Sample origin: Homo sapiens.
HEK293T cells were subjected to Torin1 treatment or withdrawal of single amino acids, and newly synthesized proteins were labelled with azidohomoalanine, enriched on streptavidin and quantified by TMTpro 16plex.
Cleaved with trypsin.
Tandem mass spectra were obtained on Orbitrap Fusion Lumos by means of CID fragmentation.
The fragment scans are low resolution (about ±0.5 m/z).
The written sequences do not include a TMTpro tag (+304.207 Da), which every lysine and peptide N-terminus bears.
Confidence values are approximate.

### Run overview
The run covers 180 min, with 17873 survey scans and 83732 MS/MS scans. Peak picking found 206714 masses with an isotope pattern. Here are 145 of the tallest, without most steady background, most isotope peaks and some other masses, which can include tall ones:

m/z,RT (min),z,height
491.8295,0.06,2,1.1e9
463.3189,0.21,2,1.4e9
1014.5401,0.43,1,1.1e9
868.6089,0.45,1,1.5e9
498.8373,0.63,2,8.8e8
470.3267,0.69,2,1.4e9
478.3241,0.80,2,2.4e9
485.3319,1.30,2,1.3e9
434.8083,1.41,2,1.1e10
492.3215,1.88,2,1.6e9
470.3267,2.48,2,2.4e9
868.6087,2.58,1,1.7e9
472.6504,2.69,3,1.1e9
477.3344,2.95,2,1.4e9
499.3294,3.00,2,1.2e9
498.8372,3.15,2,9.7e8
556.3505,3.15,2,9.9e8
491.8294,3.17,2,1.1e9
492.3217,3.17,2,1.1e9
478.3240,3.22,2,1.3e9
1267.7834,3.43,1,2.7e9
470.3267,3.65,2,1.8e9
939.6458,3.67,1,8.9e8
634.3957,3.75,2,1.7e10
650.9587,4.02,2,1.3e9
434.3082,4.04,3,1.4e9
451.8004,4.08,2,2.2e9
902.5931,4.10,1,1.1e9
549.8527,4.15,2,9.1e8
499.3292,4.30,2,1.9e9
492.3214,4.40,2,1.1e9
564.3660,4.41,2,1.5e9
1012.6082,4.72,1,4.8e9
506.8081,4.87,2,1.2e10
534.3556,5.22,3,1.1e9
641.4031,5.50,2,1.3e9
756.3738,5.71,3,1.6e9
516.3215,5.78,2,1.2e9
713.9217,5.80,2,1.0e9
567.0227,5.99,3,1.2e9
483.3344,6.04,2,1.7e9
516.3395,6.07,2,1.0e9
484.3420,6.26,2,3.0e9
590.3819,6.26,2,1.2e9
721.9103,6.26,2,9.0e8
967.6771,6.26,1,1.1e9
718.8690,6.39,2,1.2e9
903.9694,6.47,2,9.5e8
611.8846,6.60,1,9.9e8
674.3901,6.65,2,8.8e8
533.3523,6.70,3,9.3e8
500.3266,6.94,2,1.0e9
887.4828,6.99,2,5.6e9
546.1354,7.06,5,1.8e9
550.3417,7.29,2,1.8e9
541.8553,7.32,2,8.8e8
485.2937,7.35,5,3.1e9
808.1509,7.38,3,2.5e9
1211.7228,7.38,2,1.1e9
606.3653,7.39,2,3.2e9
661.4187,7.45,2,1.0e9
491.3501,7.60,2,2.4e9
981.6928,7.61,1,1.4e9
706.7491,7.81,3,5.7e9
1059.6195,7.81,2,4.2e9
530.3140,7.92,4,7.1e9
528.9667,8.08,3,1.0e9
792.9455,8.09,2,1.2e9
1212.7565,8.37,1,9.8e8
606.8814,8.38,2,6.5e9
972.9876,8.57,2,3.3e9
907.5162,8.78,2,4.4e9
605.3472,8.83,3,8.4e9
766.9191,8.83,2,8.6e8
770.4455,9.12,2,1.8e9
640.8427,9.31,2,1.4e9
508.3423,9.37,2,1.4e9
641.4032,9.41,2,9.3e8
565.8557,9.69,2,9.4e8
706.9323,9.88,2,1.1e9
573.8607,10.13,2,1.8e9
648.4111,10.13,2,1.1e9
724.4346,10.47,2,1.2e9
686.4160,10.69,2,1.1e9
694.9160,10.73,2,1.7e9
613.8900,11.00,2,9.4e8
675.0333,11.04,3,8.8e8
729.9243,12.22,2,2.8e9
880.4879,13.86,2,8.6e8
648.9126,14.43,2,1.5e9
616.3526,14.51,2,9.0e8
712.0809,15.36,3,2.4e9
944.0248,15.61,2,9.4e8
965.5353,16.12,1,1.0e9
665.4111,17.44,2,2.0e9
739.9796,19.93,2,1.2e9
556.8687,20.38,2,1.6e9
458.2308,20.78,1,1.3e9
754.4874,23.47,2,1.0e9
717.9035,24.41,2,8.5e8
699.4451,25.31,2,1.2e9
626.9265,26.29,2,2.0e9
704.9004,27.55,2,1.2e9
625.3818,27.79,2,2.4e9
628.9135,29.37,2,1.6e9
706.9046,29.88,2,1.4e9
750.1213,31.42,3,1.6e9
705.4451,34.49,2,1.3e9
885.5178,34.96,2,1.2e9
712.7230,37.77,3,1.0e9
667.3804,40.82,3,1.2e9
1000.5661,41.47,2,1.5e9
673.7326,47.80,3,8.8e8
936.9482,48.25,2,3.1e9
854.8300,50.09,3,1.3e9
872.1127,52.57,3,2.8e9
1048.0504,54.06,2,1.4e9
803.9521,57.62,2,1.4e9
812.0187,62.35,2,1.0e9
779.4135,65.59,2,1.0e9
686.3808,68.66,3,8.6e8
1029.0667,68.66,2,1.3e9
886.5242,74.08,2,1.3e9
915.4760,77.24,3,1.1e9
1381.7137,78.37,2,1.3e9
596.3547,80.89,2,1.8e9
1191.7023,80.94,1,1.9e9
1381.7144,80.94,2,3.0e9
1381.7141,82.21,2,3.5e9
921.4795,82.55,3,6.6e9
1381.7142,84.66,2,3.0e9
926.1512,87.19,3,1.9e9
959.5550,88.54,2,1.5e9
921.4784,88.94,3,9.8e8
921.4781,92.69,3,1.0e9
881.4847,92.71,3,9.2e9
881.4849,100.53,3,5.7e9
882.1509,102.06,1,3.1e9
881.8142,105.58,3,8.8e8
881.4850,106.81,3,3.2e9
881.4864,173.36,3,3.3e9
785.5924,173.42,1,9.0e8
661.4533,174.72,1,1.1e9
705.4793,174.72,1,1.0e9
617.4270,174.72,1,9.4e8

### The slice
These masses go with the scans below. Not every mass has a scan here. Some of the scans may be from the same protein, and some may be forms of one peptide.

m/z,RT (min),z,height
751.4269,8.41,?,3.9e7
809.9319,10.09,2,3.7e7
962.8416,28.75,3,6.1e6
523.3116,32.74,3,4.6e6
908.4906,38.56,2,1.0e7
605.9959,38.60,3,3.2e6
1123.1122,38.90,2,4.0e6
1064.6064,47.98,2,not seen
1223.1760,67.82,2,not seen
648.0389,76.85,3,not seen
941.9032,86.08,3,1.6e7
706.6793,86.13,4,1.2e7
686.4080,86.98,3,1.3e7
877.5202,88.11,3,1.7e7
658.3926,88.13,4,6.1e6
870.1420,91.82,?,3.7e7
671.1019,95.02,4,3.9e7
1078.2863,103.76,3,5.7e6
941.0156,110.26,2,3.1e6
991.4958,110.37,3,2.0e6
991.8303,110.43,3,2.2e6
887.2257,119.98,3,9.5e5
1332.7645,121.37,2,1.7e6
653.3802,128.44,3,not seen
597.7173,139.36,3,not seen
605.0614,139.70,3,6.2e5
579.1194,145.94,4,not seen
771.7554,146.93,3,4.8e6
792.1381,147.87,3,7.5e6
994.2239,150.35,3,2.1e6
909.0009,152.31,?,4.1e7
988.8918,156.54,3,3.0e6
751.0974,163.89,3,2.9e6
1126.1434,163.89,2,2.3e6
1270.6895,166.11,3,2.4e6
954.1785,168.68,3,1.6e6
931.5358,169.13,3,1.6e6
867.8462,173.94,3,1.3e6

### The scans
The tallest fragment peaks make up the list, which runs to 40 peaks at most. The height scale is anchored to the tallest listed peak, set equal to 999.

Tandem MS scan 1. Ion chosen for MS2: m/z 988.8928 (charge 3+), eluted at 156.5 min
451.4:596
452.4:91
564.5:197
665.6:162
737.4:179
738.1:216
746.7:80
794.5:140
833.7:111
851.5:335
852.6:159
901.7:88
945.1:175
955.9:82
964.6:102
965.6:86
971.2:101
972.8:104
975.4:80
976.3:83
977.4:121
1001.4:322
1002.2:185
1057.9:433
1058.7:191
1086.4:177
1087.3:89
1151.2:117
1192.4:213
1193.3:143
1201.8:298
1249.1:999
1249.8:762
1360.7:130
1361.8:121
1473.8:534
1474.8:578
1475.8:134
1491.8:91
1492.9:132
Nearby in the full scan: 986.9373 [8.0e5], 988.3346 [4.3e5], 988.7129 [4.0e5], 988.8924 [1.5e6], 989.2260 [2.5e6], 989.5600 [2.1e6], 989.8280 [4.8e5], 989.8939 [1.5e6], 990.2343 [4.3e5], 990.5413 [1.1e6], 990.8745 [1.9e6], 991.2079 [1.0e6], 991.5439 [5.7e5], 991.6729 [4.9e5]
Fragment annotation: [(451.4, "y1"), (1473.8, "b11"), (1057.9, "b16²⁺"), (851.5, "y5"), (1001.4, "b15²⁺"), (1192.4, "b19-H2O²⁺"), (564.5, "y2"), (737.4, "b11²⁺ or y10-H2O²⁺"), (1086.4, "b17²⁺"), (665.6, "y3"), (852.6, "y5+i"), (794.5, "y4"), (1360.7, "b10"), (1361.8, "b10+i"), (964.6, "y6"), (452.4, "y1+i"), (1491.8, "y10"), (901.7, "b6"), (746.7, "y10²⁺")]
Peptide matches:
1. LGPVTETETQLPWMLIGETLK (99%)

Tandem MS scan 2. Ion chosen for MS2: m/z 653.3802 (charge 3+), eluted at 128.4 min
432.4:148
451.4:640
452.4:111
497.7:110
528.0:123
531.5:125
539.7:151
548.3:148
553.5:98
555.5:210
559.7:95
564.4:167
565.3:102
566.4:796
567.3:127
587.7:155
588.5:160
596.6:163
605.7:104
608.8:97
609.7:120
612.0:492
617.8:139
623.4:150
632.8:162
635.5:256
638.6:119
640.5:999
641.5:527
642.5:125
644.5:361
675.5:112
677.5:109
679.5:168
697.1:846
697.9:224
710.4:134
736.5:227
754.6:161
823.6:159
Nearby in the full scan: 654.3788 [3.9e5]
Fragment annotation: [(640.5, "b10²⁺"), (697.1, "b11²⁺"), (566.4, "y2"), (451.4, "y1"), (612.0, "b9²⁺"), (736.5, "y4"), (555.5, "b8²⁺"), (679.5, "y3"), (432.4, "b6²⁺"), (548.3, "y7²⁺ or y2-H2O"), (567.3, "y2+i"), (675.5, "b4-H2O")]
Peptide matches:
1. FLGAVAMDLGIDK (99%)

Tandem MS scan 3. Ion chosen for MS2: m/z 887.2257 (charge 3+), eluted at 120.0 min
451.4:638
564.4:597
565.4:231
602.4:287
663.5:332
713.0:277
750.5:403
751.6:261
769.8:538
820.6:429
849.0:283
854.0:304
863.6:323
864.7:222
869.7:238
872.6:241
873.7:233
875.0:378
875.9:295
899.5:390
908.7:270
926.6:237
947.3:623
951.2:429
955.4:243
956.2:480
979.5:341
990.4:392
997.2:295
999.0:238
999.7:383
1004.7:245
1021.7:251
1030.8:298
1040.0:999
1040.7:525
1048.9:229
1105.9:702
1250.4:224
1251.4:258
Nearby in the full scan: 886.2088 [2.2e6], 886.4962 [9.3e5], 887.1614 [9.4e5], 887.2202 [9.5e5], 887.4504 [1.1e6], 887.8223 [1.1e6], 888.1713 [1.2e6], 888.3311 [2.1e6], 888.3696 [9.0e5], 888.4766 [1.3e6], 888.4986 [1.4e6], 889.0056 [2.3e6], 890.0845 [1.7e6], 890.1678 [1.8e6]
Fragment annotation: [(451.4, "y1"), (564.4, "y2"), (769.8, "b9²⁺"), (750.5, "y4"), (899.5, "b12²⁺"), (663.5, "y3"), (863.6, "y5"), (849.0, "b11²⁺"), (713.0, "b8²⁺"), (1021.7, "y7"), (1004.7, "y7-NH3"), (955.4, "b13²⁺"), (999.0, "b14²⁺"), (565.4, "y2+i"), (1048.9, "b15²⁺"), (864.7, "y5+i")]
Peptide matches:
1. LKFPSGSVLTGTLSVLK (99%)

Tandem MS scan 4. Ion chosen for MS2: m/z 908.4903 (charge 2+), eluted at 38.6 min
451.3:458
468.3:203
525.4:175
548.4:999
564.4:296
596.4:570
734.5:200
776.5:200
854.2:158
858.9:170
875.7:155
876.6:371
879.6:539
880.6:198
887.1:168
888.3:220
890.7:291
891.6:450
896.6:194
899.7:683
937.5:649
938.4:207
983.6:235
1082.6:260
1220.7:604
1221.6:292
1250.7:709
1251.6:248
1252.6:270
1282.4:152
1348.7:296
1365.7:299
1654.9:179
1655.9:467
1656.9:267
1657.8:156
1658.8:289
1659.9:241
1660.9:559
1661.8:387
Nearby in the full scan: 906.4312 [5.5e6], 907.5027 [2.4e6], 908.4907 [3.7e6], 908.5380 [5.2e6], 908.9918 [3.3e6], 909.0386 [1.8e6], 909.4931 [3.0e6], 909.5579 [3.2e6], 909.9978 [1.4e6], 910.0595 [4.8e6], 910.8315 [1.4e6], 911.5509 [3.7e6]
Fragment annotation: [(899.7, "precursor-H2O²⁺"), (937.5, "b6"), (1220.7, "y7"), (596.4, "b3"), (879.6, "y4"), (451.3, "y1"), (1365.7, "b9"), (564.4, "y2"), (1348.7, "y9"), (1221.6, "y7+i"), (1252.6, "b8"), (938.4, "b6+i"), (468.3, "b1"), (880.6, "y4+i"), (525.4, "b2")]
Peptide matches:
1. YGAPEDWELK (99%)

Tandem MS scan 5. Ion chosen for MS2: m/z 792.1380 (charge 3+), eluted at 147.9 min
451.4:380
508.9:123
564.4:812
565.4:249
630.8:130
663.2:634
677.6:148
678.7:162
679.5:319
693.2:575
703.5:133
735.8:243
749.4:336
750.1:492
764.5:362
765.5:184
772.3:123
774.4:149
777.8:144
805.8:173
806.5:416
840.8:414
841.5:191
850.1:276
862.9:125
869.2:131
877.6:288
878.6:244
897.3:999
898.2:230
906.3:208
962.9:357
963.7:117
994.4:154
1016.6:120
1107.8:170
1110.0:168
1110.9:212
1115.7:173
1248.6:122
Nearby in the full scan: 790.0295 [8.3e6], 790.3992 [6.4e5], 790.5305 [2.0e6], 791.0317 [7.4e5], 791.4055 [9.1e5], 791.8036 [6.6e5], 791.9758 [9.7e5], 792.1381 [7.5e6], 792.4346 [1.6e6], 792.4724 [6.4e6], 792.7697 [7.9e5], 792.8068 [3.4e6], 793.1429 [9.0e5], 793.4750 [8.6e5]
Fragment annotation: [(564.4, "y2"), (693.2, "b9²⁺"), (451.4, "y1"), (764.5, "y4"), (962.9, "b14²⁺"), (749.4, "b10²⁺"), (877.6, "y5"), (565.4, "y2+i"), (906.3, "b13²⁺"), (765.5, "y4+i"), (805.8, "b11²⁺"), (678.7, "y9²⁺"), (677.6, "y3")]
Peptide matches:
1. NEQFPVLDHLLSIIK (99%)

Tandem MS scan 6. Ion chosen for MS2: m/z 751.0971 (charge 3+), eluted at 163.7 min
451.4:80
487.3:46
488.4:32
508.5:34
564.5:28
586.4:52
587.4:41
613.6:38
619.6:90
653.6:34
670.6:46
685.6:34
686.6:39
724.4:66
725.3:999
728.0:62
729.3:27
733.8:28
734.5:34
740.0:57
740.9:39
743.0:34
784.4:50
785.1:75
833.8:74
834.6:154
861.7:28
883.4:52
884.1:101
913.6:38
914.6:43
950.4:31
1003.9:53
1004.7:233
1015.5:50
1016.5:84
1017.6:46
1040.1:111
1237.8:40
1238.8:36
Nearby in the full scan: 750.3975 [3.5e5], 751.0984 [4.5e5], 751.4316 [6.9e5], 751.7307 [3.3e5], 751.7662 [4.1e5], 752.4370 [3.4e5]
Fragment annotation: [(724.4, "b4"), (586.4, "y5"), (1015.5, "b6"), (487.3, "y4"), (913.6, "y8"), (685.6, "y6"), (653.6, "b3")]
Peptide matches:
1. NSFAYQPLLDLVVQLAR (90%)

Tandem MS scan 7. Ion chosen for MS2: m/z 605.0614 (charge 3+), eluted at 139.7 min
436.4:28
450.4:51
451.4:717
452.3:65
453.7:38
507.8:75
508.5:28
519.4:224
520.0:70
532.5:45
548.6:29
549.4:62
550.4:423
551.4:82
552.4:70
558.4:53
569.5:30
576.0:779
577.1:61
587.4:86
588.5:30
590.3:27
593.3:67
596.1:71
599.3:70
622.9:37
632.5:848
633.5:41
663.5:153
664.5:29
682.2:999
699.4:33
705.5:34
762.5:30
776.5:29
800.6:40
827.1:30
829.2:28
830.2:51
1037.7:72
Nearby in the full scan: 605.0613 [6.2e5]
Fragment annotation: [(682.2, "b9²⁺"), (632.5, "b8²⁺ or a3"), (576.0, "b7²⁺"), (451.4, "y1"), (550.4, "y2"), (519.4, "b6²⁺"), (663.5, "y3"), (551.4, "y2+i"), (1037.7, "b6"), (452.3, "y1+i"), (776.5, "y4"), (664.5, "y3+i")]
Peptide matches:
1. LLETYLILVK (99%)

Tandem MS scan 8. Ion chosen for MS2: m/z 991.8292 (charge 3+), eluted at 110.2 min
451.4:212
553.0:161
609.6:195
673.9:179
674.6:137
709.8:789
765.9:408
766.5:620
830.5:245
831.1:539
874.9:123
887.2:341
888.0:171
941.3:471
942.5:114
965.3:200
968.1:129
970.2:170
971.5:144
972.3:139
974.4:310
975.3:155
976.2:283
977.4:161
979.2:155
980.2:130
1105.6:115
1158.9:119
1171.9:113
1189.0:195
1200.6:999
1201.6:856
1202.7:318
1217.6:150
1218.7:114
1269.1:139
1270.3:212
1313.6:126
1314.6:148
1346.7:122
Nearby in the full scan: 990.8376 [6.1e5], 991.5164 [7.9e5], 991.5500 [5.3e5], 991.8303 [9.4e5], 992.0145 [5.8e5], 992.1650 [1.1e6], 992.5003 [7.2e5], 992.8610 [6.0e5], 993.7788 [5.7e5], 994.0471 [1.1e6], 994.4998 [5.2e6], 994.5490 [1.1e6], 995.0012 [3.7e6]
Fragment annotation: [(1200.6, "y10"), (1201.6, "y10+i"), (765.9, "b11²⁺"), (887.2, "b13²⁺"), (974.4, "y8"), (830.5, "b12²⁺"), (673.9, "b9²⁺"), (975.3, "y8+i"), (1217.6, "b8"), (1313.6, "y11"), (1346.7, "b9"), (1218.7, "b8+i")]
Peptide matches:
1. IENEENAIEAIELPEPEAMELER with an M+1 precursor (85%)

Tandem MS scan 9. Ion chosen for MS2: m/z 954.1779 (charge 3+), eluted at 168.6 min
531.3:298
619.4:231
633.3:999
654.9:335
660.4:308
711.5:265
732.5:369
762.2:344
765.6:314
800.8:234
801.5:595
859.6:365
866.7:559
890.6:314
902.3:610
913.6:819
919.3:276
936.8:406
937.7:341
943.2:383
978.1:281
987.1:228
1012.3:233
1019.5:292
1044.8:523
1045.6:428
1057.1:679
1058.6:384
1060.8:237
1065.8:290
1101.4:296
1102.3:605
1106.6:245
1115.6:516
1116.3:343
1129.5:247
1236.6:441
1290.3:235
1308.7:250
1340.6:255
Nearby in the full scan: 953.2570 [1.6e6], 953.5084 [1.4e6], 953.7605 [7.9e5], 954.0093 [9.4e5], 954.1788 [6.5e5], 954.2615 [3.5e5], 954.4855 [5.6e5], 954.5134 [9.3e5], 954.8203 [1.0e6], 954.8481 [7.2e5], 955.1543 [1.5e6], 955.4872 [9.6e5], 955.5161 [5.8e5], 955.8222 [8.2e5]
Fragment annotation: [(633.3, "b3"), (902.3, "b14²⁺"), (866.7, "b13²⁺"), (1044.8, "b16²⁺"), (1058.6, "y8"), (859.6, "b5"), (660.4, "y5"), (531.3, "y4"), (1101.4, "b17²⁺"), (1129.5, "y9")]
Peptide matches:
1. VNDLLWNADSSVLAVWLEDLQR (90%)

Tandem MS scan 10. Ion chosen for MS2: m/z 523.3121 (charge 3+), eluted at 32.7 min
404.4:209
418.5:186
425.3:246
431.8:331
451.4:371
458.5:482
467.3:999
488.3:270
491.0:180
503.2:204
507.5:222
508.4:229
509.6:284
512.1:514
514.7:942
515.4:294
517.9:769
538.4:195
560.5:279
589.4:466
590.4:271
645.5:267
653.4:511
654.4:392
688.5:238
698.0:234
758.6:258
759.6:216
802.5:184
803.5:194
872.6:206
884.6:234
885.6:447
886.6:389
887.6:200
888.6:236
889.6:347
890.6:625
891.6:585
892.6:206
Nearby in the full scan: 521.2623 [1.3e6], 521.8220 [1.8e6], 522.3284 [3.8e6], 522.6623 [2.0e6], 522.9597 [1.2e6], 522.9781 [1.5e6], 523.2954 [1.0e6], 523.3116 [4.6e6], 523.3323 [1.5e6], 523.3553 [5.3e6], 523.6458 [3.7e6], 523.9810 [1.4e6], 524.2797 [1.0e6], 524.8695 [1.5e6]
Fragment annotation: [(653.4, "y5"), (458.5, "b6²⁺"), (589.4, "b3"), (425.3, "y3"), (688.5, "b4"), (538.4, "y4"), (418.5, "b1"), (802.5, "b5")]
Peptide matches:
1. LGNVNIDIIHR (99%)

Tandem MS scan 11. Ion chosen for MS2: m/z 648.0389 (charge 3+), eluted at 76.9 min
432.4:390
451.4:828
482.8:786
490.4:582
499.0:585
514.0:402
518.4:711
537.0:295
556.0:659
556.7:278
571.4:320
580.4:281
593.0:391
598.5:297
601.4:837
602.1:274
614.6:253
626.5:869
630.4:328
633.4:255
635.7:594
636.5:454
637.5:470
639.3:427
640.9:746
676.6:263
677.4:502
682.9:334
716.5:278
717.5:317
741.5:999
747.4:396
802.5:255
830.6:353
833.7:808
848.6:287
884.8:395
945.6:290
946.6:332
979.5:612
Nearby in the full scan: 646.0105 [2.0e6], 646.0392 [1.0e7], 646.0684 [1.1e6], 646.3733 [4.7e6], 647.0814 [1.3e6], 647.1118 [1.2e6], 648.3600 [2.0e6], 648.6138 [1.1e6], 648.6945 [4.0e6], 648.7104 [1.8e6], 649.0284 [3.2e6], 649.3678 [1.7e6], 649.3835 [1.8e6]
Fragment annotation: [(741.5, "y6"), (601.4, "b7²⁺"), (884.8, "b12²⁺"), (830.6, "b4"), (717.5, "b3"), (537.0, "b6²⁺"), (802.5, "a4")]
Peptide matches:
1. ILWLNQEPEIQVR (90%)

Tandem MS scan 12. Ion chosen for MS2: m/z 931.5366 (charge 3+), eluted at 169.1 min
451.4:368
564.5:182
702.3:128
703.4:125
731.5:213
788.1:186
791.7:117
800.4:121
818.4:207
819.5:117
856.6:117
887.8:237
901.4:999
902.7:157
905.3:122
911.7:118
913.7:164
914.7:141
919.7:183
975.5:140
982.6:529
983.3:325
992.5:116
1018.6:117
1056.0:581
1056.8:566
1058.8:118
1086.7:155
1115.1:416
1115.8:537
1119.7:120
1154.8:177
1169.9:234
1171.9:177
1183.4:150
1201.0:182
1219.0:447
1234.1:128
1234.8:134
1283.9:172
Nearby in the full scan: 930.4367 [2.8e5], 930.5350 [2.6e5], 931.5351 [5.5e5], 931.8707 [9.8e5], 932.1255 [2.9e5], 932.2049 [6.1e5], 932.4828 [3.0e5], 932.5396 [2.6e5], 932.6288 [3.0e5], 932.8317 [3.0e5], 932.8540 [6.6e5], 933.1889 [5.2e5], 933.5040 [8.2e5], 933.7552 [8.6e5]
Fragment annotation: [(1219.0, "y8"), (1115.1, "b18²⁺"), (451.4, "y1"), (731.5, "b11²⁺"), (788.1, "b12²⁺"), (919.7, "y5"), (564.5, "y2"), (1171.9, "b19²⁺"), (902.7, "y5-NH3"), (1119.7, "y7"), (791.7, "y4"), (1018.6, "y6")]
Peptide matches:
1. GNIAEDTEVDILVTVQNLLK (90%)

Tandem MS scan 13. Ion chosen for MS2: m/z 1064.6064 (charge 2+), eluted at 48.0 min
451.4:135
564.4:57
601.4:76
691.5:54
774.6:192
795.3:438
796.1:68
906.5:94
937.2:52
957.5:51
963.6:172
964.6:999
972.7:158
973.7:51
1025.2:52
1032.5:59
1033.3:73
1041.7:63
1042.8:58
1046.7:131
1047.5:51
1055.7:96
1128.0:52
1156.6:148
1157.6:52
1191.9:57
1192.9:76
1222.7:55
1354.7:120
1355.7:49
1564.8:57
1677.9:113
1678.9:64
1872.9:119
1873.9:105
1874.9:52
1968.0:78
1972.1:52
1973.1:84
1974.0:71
Fragment annotation: [(774.6, "y4"), (972.7, "y6"), (1156.6, "b8"), (451.4, "y1"), (1354.7, "b10"), (1677.9, "b13"), (1055.7, "precursor-H2O²⁺"), (906.5, "b6"), (1678.9, "b13+i"), (564.4, "y2"), (1564.8, "b12"), (1222.7, "y8"), (691.5, "b4"), (1157.6, "b8+i"), (973.7, "y6+i"), (1355.7, "b10+i")]
Peptide matches:
1. LGSESQYSPTPLLK (90%)

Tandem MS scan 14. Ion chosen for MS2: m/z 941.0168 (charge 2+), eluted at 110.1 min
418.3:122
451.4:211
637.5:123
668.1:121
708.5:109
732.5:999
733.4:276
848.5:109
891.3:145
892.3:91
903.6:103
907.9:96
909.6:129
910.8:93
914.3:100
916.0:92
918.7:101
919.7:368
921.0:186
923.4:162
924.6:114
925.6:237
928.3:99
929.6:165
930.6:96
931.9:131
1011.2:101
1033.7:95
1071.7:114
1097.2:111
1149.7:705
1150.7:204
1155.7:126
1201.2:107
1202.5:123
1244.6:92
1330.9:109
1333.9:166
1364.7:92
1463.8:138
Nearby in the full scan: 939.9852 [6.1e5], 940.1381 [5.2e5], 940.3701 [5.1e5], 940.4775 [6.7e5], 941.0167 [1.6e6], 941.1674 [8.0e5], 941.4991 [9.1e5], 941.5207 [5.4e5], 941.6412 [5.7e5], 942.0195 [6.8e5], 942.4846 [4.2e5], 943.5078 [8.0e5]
Fragment annotation: [(732.5, "y6"), (1149.7, "b7"), (733.4, "y6+i"), (1150.7, "b7+i"), (1463.8, "y12"), (931.9, "precursor-H2O²⁺"), (418.3, "b1 or y3-NH3"), (848.5, "b5"), (1364.7, "y11")]
Peptide matches:
1. IVSLMWDPVTPYR (90%)

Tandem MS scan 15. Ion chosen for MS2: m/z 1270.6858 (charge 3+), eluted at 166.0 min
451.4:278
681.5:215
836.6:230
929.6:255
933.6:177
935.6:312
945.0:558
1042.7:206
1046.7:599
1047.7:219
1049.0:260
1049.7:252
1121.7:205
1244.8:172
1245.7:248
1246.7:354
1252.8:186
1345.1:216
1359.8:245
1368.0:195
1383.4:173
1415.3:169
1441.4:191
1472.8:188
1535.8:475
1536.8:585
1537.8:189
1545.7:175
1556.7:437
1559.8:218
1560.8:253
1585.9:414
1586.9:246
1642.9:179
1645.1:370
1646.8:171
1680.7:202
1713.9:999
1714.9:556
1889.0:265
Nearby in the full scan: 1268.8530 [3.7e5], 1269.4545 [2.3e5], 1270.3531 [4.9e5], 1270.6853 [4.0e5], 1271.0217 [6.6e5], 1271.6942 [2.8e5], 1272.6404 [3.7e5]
Fragment annotation: [(1713.9, "b14"), (1046.7, "b7"), (1714.9, "b14+i"), (1556.7, "b27-H2O²⁺"), (1585.9, "b12"), (451.4, "y1"), (1049.0, "y16²⁺"), (929.6, "y5"), (1586.9, "b12+i"), (1359.8, "b10"), (1047.7, "b7+i"), (681.5, "y3"), (1042.7, "y6"), (1680.7, "b29²⁺"), (1441.4, "b25²⁺"), (1472.8, "b11"), (1642.9, "b13"), (933.6, "b6")]
Peptide matches:
1. VTDLAELPSEILGAPEAADTDLEILTFETK (90%)

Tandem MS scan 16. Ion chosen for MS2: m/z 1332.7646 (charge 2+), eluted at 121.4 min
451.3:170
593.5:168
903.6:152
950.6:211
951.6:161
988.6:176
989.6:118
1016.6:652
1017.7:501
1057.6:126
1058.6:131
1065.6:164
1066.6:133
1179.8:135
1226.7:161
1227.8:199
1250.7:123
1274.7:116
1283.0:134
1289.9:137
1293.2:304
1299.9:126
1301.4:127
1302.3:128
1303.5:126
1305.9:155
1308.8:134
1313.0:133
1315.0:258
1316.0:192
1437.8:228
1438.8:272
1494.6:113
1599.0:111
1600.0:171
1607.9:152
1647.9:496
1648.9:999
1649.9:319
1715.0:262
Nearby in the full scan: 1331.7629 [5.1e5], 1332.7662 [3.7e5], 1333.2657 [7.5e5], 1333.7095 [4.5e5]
Fragment annotation: [(1016.6, "b7"), (1017.7, "b7+i"), (1647.9, "y13"), (1437.8, "y11"), (950.6, "y6"), (988.6, "a7"), (451.3, "y1"), (593.5, "y3"), (1065.6, "y7"), (951.6, "y6+i"), (1226.7, "b9"), (903.6, "b6"), (1066.6, "y7+i"), (1599.0, "b13")]
Peptide matches:
1. ILNNSGLPITSAIDLEDAAK with an M+1 precursor (85%)

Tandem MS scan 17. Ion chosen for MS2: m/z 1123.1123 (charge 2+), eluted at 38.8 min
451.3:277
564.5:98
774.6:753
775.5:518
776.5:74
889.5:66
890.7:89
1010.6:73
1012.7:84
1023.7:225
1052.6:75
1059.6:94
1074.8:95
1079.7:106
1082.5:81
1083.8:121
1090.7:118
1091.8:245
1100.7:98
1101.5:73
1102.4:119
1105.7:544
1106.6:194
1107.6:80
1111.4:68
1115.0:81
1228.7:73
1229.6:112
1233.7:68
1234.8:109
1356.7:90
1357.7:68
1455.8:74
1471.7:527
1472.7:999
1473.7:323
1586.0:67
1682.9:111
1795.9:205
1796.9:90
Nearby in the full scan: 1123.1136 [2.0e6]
Fragment annotation: [(774.6, "y4"), (1471.7, "b10"), (451.3, "y1"), (564.5, "y2"), (1356.7, "b9"), (1012.7, "b6"), (1082.5, "b7-NH3"), (1228.7, "b8"), (1233.7, "y8"), (1357.7, "b9+i"), (889.5, "y5")]
Peptide matches:
1. ELNSTYSEQDPLLK (90%)

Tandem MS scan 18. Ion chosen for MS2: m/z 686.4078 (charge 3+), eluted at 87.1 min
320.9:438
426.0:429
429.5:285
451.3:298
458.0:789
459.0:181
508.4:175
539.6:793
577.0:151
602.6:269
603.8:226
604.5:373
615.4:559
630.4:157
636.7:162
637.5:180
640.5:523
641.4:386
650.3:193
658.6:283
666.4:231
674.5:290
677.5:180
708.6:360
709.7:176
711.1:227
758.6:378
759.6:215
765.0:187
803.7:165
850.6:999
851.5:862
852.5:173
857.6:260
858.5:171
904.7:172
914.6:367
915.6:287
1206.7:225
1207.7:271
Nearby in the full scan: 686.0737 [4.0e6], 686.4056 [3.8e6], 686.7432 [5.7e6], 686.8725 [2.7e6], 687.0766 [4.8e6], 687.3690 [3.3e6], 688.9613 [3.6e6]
Fragment annotation: no assignments
Peptide matches: unidentified

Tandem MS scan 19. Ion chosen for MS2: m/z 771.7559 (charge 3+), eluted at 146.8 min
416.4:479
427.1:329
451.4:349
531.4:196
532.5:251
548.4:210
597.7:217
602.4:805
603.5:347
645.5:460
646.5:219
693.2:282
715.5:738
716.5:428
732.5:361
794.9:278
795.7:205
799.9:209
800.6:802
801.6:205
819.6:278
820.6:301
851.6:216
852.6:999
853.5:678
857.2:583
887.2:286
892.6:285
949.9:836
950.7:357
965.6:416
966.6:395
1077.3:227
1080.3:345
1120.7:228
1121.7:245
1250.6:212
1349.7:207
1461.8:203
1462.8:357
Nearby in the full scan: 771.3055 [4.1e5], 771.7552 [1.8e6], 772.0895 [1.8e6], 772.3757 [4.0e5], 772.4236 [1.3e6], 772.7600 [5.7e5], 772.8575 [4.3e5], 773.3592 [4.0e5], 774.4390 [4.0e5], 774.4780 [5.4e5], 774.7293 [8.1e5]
Fragment annotation: [(852.6, "y7"), (949.9, "b14²⁺"), (602.4, "y5"), (715.5, "y6"), (853.5, "y7+i"), (416.4, "y3"), (645.5, "b3"), (716.5, "y6+i"), (965.6, "y8"), (732.5, "b4"), (603.5, "y5+i"), (427.1, "y7²⁺"), (819.6, "b5"), (532.5, "b2"), (1120.7, "b7"), (646.5, "b3+i"), (597.7, "y10²⁺"), (799.9, "b11²⁺"), (1461.8, "b10"), (531.4, "y4")]
Peptide matches:
1. NLLSSWDEVIHIADQLR (99%)

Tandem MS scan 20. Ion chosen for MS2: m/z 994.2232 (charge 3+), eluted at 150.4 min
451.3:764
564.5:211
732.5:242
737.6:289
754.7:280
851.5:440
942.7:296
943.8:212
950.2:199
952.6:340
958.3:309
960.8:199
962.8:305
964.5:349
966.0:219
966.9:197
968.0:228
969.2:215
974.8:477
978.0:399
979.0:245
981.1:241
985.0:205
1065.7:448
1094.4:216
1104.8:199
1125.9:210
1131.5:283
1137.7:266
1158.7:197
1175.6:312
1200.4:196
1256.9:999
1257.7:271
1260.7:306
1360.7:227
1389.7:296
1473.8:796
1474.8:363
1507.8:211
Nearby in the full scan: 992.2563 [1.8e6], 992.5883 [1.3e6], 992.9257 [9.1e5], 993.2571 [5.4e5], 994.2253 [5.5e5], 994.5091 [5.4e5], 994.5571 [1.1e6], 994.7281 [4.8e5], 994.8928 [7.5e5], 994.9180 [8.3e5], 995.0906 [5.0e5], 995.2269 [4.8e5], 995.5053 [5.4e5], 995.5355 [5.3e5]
Compared with scan 1, the neutral mass is about 15.99 Da heavier. The peaks in common include that scan's b10, b11, y1, y2, y5 and y6. Moved by the same mass, divided by the ion's charge: that scan's b16²⁺ to 1065.7, b17²⁺ to 1094.4, y10 to 1507.8, y10²⁺ to 754.7.
Fragment annotation: [(1256.9, "b20-H2O²⁺"), (1473.8, "b11"), (451.3, "y1"), (1065.7, "b16²⁺"), (851.5, "y5"), (1474.8, "b11+i"), (964.5, "y6"), (952.6, "b14²⁺"), (737.6, "b11²⁺"), (754.7, "y10²⁺"), (981.1, "y14-H2O²⁺"), (1360.7, "b10"), (1094.4, "b17²⁺"), (1507.8, "y10"), (564.5, "y2"), (1158.7, "b18²⁺"), (1200.4, "b19-H2O²⁺")]
Peptide matches:
1. LGPVTETETQLPWM(+15.99)LIGETLK (90%)

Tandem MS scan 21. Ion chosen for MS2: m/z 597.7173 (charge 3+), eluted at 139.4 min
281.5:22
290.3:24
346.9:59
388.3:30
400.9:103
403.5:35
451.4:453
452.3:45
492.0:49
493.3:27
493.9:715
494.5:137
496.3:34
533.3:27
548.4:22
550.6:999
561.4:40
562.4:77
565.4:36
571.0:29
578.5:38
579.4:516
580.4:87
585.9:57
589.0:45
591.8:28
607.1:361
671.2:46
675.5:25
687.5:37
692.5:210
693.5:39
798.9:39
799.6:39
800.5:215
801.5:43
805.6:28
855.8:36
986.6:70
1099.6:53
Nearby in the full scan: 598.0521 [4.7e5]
Fragment annotation: [(550.6, "b7²⁺"), (493.9, "b6²⁺"), (579.4, "y2"), (451.4, "y1"), (607.1, "b8²⁺"), (800.5, "b5"), (692.5, "y3"), (400.9, "b5²⁺"), (580.4, "y2+i"), (562.4, "y2-NH3"), (986.6, "b6"), (346.9, "y3²⁺"), (1099.6, "b7"), (671.2, "b9²⁺"), (452.3, "y1+i"), (801.5, "b5+i"), (561.4, "y2-H2O"), (693.5, "y3+i"), (687.5, "b4"), (403.5, "y4²⁺"), (496.3, "y5²⁺"), (805.6, "y4"), (675.5, "y3-NH3"), (290.3, "y2²⁺")]
Peptide matches:
1. PATLLWLIQK (99%)

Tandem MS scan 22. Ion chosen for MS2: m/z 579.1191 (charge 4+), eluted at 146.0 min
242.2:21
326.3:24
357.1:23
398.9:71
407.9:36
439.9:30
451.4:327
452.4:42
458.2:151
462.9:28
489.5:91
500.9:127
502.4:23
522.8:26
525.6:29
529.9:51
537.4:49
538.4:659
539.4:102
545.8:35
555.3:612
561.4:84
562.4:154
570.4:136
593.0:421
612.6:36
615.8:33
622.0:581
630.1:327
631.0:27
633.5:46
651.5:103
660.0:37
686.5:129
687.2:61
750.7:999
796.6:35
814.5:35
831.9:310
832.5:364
Fragment annotation: [(750.7, "b11²⁺"), (538.4, "y2"), (451.4, "y1"), (630.1, "b9²⁺"), (831.9, "b12²⁺"), (686.5, "b10²⁺"), (651.5, "y3"), (539.4, "y2+i"), (489.5, "b6²⁺"), (633.5, "y3-H2O"), (452.4, "y1+i"), (407.9, "y4²⁺"), (796.6, "y4-H2O"), (814.5, "y4"), (439.9, "b5²⁺"), (326.3, "y3²⁺")]
Peptide matches:
1. LILPHVPAILQYLSK (99%)

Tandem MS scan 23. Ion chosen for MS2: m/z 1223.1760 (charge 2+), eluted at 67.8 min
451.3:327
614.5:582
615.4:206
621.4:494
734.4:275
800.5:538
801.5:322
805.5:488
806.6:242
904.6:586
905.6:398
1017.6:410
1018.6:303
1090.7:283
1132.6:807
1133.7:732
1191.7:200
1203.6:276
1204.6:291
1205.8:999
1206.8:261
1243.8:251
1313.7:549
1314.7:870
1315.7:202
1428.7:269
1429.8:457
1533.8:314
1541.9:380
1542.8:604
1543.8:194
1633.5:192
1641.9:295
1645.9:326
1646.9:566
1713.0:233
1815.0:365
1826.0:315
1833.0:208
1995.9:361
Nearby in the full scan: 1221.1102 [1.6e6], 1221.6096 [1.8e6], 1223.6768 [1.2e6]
Fragment annotation: [(1132.6, "b8"), (1133.7, "b8+i"), (904.6, "b6"), (614.5, "y2"), (1313.7, "y9"), (800.5, "y4"), (621.4, "b3"), (805.5, "b5"), (1017.6, "b7"), (905.6, "b6+i"), (1541.9, "y11"), (1815.0, "b15-NH3"), (451.3, "y1"), (1645.9, "b13"), (801.5, "y4+i"), (1018.6, "b7+i"), (1203.6, "b9"), (734.4, "b4"), (1428.7, "y10"), (806.6, "b5+i"), (615.4, "y2+i")]
Peptide matches:
1. SNDLAVLDASNQISVYK (99%)

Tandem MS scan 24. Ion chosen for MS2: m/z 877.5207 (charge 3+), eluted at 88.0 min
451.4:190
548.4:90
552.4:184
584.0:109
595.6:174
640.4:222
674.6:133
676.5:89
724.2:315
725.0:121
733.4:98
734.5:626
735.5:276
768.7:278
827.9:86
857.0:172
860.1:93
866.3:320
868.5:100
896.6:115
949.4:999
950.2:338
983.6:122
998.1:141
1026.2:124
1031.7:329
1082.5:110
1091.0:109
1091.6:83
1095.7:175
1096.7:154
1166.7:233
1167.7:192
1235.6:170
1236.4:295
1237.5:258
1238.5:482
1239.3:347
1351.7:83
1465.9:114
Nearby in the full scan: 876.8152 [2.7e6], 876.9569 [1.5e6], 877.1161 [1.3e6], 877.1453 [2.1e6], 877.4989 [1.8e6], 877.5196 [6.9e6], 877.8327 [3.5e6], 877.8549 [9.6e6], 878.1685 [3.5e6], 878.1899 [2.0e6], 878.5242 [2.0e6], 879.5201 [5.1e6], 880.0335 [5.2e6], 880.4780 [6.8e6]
Fragment annotation: [(949.4, "b11²⁺"), (734.5, "y3"), (724.2, "b10-H2O²⁺"), (735.5, "y3+i"), (1166.7, "y4"), (451.4, "y1"), (983.6, "b5"), (896.6, "b4"), (1082.5, "y13²⁺"), (584.0, "y4²⁺"), (1091.0, "b13²⁺"), (868.5, "y10²⁺ or a4"), (676.5, "b9²⁺"), (1351.7, "b9")]
Peptide matches:
1. YLWESPSLAIKPWK (99%)

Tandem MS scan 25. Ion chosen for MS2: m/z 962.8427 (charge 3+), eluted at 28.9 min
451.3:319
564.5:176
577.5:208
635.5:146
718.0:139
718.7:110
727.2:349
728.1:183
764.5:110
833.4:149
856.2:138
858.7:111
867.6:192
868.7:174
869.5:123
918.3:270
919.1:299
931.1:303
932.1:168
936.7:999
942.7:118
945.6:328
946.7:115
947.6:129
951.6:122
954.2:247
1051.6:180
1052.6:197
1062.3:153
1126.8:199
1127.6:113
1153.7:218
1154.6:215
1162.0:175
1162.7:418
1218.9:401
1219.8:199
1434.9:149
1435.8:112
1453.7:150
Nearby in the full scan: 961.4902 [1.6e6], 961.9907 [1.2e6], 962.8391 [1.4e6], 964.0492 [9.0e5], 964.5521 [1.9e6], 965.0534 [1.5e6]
Fragment annotation: [(1218.9, "b21²⁺"), (727.2, "b11²⁺"), (451.3, "y1"), (1126.8, "b19²⁺"), (1052.6, "y18²⁺"), (1051.6, "y7"), (564.5, "y2"), (1162.0, "b20²⁺"), (1062.3, "b18²⁺"), (1453.7, "b11"), (833.4, "b13²⁺"), (635.5, "y3"), (947.6, "y6-NH3"), (764.5, "y4")]
Peptide matches:
1. VHELQGN(+0.98)APSDPDAVSAEEALK (20%)
2. VHELQ(+0.98)GNAPSDPDAVSAEEALK (15%)
3. VHELQGNAPSDPDAVSAEEALK with an M+1 precursor (5%)

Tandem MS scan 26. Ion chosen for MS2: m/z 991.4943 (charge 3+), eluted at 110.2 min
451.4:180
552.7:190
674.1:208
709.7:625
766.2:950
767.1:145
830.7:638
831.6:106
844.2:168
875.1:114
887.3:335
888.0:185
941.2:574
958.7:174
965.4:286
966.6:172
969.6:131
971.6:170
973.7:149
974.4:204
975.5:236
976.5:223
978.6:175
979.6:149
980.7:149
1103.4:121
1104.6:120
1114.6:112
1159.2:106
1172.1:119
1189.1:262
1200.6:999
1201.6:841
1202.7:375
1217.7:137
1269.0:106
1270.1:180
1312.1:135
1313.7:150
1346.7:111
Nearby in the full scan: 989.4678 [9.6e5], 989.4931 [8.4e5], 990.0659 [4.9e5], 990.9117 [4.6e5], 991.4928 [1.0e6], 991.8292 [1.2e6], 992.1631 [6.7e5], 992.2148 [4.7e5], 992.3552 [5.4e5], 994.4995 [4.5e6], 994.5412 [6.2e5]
Fragment annotation: [(1200.6, "y10"), (766.2, "b11²⁺"), (1201.6, "y10+i"), (830.7, "b12²⁺"), (709.7, "b10²⁺"), (887.3, "b13²⁺"), (674.1, "b9²⁺"), (974.4, "y8"), (1313.7, "y11"), (1217.7, "b8"), (1103.4, "y9"), (1346.7, "b9")]
Peptide matches:
1. IENEENAIEAIELPEPEAMELER (90%)

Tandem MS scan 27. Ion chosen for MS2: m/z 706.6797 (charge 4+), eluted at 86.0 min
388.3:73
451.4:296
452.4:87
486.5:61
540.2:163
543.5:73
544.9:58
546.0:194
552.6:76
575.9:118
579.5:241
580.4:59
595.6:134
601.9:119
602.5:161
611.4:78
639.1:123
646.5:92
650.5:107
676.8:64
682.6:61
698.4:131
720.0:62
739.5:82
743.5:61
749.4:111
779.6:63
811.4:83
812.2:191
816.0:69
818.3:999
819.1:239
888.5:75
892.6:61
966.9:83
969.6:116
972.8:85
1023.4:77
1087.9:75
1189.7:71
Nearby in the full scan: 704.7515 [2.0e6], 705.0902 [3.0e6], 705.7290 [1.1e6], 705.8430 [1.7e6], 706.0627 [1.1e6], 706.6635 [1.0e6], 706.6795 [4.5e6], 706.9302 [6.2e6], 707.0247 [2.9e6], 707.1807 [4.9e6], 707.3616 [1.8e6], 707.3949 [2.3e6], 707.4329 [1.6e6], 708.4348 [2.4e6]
Fragment annotation: [(818.3, "b9²⁺"), (451.4, "y1"), (579.5, "y2"), (595.6, "y8²⁺"), (601.9, "b8²⁺"), (650.5, "y3"), (646.5, "b3"), (452.4, "y1+i"), (811.4, "y9²⁺"), (966.9, "b12²⁺"), (1023.4, "b13²⁺"), (888.5, "b5"), (1087.9, "b14²⁺"), (1189.7, "y8"), (779.6, "y4"), (892.6, "y5"), (580.4, "y2+i")]
Peptide matches:
1. LDIIETNVKPSILEAQK (99%)

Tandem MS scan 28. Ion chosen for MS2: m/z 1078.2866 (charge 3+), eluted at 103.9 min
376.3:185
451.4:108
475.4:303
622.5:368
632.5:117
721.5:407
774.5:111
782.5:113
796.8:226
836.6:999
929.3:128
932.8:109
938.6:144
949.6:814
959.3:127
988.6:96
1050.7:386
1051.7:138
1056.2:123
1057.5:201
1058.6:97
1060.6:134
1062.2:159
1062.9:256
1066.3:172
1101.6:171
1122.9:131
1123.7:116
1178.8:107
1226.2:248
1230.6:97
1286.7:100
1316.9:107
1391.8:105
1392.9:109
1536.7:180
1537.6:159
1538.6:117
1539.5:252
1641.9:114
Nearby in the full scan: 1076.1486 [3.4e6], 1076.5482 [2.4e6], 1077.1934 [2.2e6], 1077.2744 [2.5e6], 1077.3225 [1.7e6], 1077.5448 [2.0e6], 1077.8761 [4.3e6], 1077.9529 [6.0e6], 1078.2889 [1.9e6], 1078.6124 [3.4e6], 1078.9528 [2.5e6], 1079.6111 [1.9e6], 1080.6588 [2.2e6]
Fragment annotation: [(796.8, "b9²⁺"), (1066.3, "b14²⁺"), (1101.6, "y7"), (1122.9, "y15²⁺"), (959.3, "b12²⁺"), (782.5, "y4"), (774.5, "b4"), (451.4, "y1"), (1316.9, "b19-H2O²⁺"), (988.6, "b6")]
Peptide matches:
1. EQIVTIGNKPVETIGFDSIMK with an M+1 precursor (20%)
2. EQIVTIGN(+0.98)KPVETIGFDSIMK (20%)
The extra dalton could be deamidation or an isotope peak.

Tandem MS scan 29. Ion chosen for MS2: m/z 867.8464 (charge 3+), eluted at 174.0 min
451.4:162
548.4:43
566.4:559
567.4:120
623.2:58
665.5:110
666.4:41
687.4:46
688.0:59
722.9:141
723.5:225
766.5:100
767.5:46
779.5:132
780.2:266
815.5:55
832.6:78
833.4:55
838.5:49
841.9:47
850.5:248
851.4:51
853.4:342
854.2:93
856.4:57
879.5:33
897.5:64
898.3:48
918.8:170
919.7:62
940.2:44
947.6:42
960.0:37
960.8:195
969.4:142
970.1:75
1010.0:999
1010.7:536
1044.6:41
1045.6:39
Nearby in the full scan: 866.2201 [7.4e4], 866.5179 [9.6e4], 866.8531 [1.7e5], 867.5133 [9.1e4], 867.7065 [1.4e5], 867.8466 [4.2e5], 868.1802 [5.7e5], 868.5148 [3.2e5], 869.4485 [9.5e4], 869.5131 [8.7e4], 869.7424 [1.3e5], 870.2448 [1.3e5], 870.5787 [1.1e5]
Fragment annotation: [(1010.0, "b16-H2O²⁺"), (566.4, "y2"), (853.4, "b13²⁺"), (918.8, "b14²⁺"), (451.4, "y1"), (969.4, "b15²⁺"), (722.9, "b11²⁺"), (779.5, "b12²⁺"), (567.4, "y2+i"), (665.5, "y3"), (766.5, "y4"), (897.5, "y5"), (687.4, "b10²⁺"), (767.5, "y4+i"), (548.4, "y2-H2O"), (1044.6, "y6"), (666.4, "y3+i")]
Peptide matches:
1. VIPLVTGFIEALFMTVDK (90%)

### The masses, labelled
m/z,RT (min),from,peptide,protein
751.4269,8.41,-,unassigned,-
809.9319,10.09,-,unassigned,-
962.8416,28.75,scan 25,VHELQGN(+0.98)APSDPDAVSAEEALK (only a guess),"ELP1, if the peptide is right"
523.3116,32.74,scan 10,LGNVNIDIIHR,UTP20
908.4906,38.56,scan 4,YGAPEDWELK,TBCE
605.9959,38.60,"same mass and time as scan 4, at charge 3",YGAPEDWELK,TBCE
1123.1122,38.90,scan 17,ELNSTYSEQDPLLK,UTP20
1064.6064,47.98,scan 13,LGSESQYSPTPLLK,UTP20
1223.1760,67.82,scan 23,SNDLAVLDASNQISVYK,ELP1
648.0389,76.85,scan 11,ILWLNQEPEIQVR,FAM120B
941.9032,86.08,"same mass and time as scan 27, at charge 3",LDIIETNVKPSILEAQK,ELP1
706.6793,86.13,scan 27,LDIIETNVKPSILEAQK,ELP1
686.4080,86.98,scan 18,unassigned,-
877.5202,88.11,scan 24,YLWESPSLAIKPWK,ELP1
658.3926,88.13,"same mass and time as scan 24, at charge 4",YLWESPSLAIKPWK,ELP1
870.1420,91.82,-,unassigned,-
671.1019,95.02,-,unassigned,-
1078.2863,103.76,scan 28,EQIVTIGNKPVETIGFDSIMK with an M+1 precursor (only a guess),"TBCE, if the peptide is right"
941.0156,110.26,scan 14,IVSLMWDPVTPYR,ELP1
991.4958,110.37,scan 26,IENEENAIEAIELPEPEAMELER,UTP20
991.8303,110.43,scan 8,IENEENAIEAIELPEPEAMELER with an M+1 precursor,UTP20
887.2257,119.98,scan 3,LKFPSGSVLTGTLSVLK,TBCE
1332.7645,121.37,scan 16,ILNNSGLPITSAIDLEDAAK with an M+1 precursor,SUCLG2
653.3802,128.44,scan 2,FLGAVAMDLGIDK,UTP20
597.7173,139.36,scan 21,PATLLWLIQK,UTP20
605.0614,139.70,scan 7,LLETYLILVK,UTP20
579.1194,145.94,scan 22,LILPHVPAILQYLSK,UTP20
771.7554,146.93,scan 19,NLLSSWDEVIHIADQLR,TBCE
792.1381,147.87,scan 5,NEQFPVLDHLLSIIK,UTP20
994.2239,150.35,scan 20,LGPVTETETQLPWM(+15.99)LIGETLK,UTP20
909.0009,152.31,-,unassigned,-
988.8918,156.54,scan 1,LGPVTETETQLPWMLIGETLK,UTP20
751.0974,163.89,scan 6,NSFAYQPLLDLVVQLAR,UTP20
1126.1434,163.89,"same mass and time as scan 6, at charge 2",NSFAYQPLLDLVVQLAR,UTP20
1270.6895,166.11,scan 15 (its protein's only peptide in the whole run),VTDLAELPSEILGAPEAADTDLEILTFETK,HECTD4 (rests on one peptide)
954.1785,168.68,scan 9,VNDLLWNADSSVLAVWLEDLQR,ELP1
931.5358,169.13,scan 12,GNIAEDTEVDILVTVQNLLK,UTP20
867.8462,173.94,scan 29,VIPLVTGFIEALFMTVDK,UTP20

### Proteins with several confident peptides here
- Scans 1, 2, 5, 6, 7, 8, 10, 12, 13, 17, 20, 21, 22, 26 and 29: 13 peptides of Small subunit processome component 20 homolog (UTP20, O75691). These scans cover residues 23-33, 100-116, 254-274, 322-331, 491-505, 536-553, 1191-1204, 1298-1312, 1363-1382, 1698-1720, 2616-2625, 2650-2662 and 2677-2690 of its 2785 residues.
- Scans 3, 4 and 19: 3 peptides of Tubulin-specific chaperone E (TBCE, Q15813). These scans cover residues 163-179, 191-207 and 425-434 of its 527 residues. Scan 28 may belong here too.
- Scans 9, 14, 23, 24 and 27: 5 peptides of Elongator complex protein 1 (ELP1, O95163). These scans cover residues 289-310, 346-358, 436-452, 581-594 and 1102-1118 of its 1332 residues. Scan 25 may belong here too.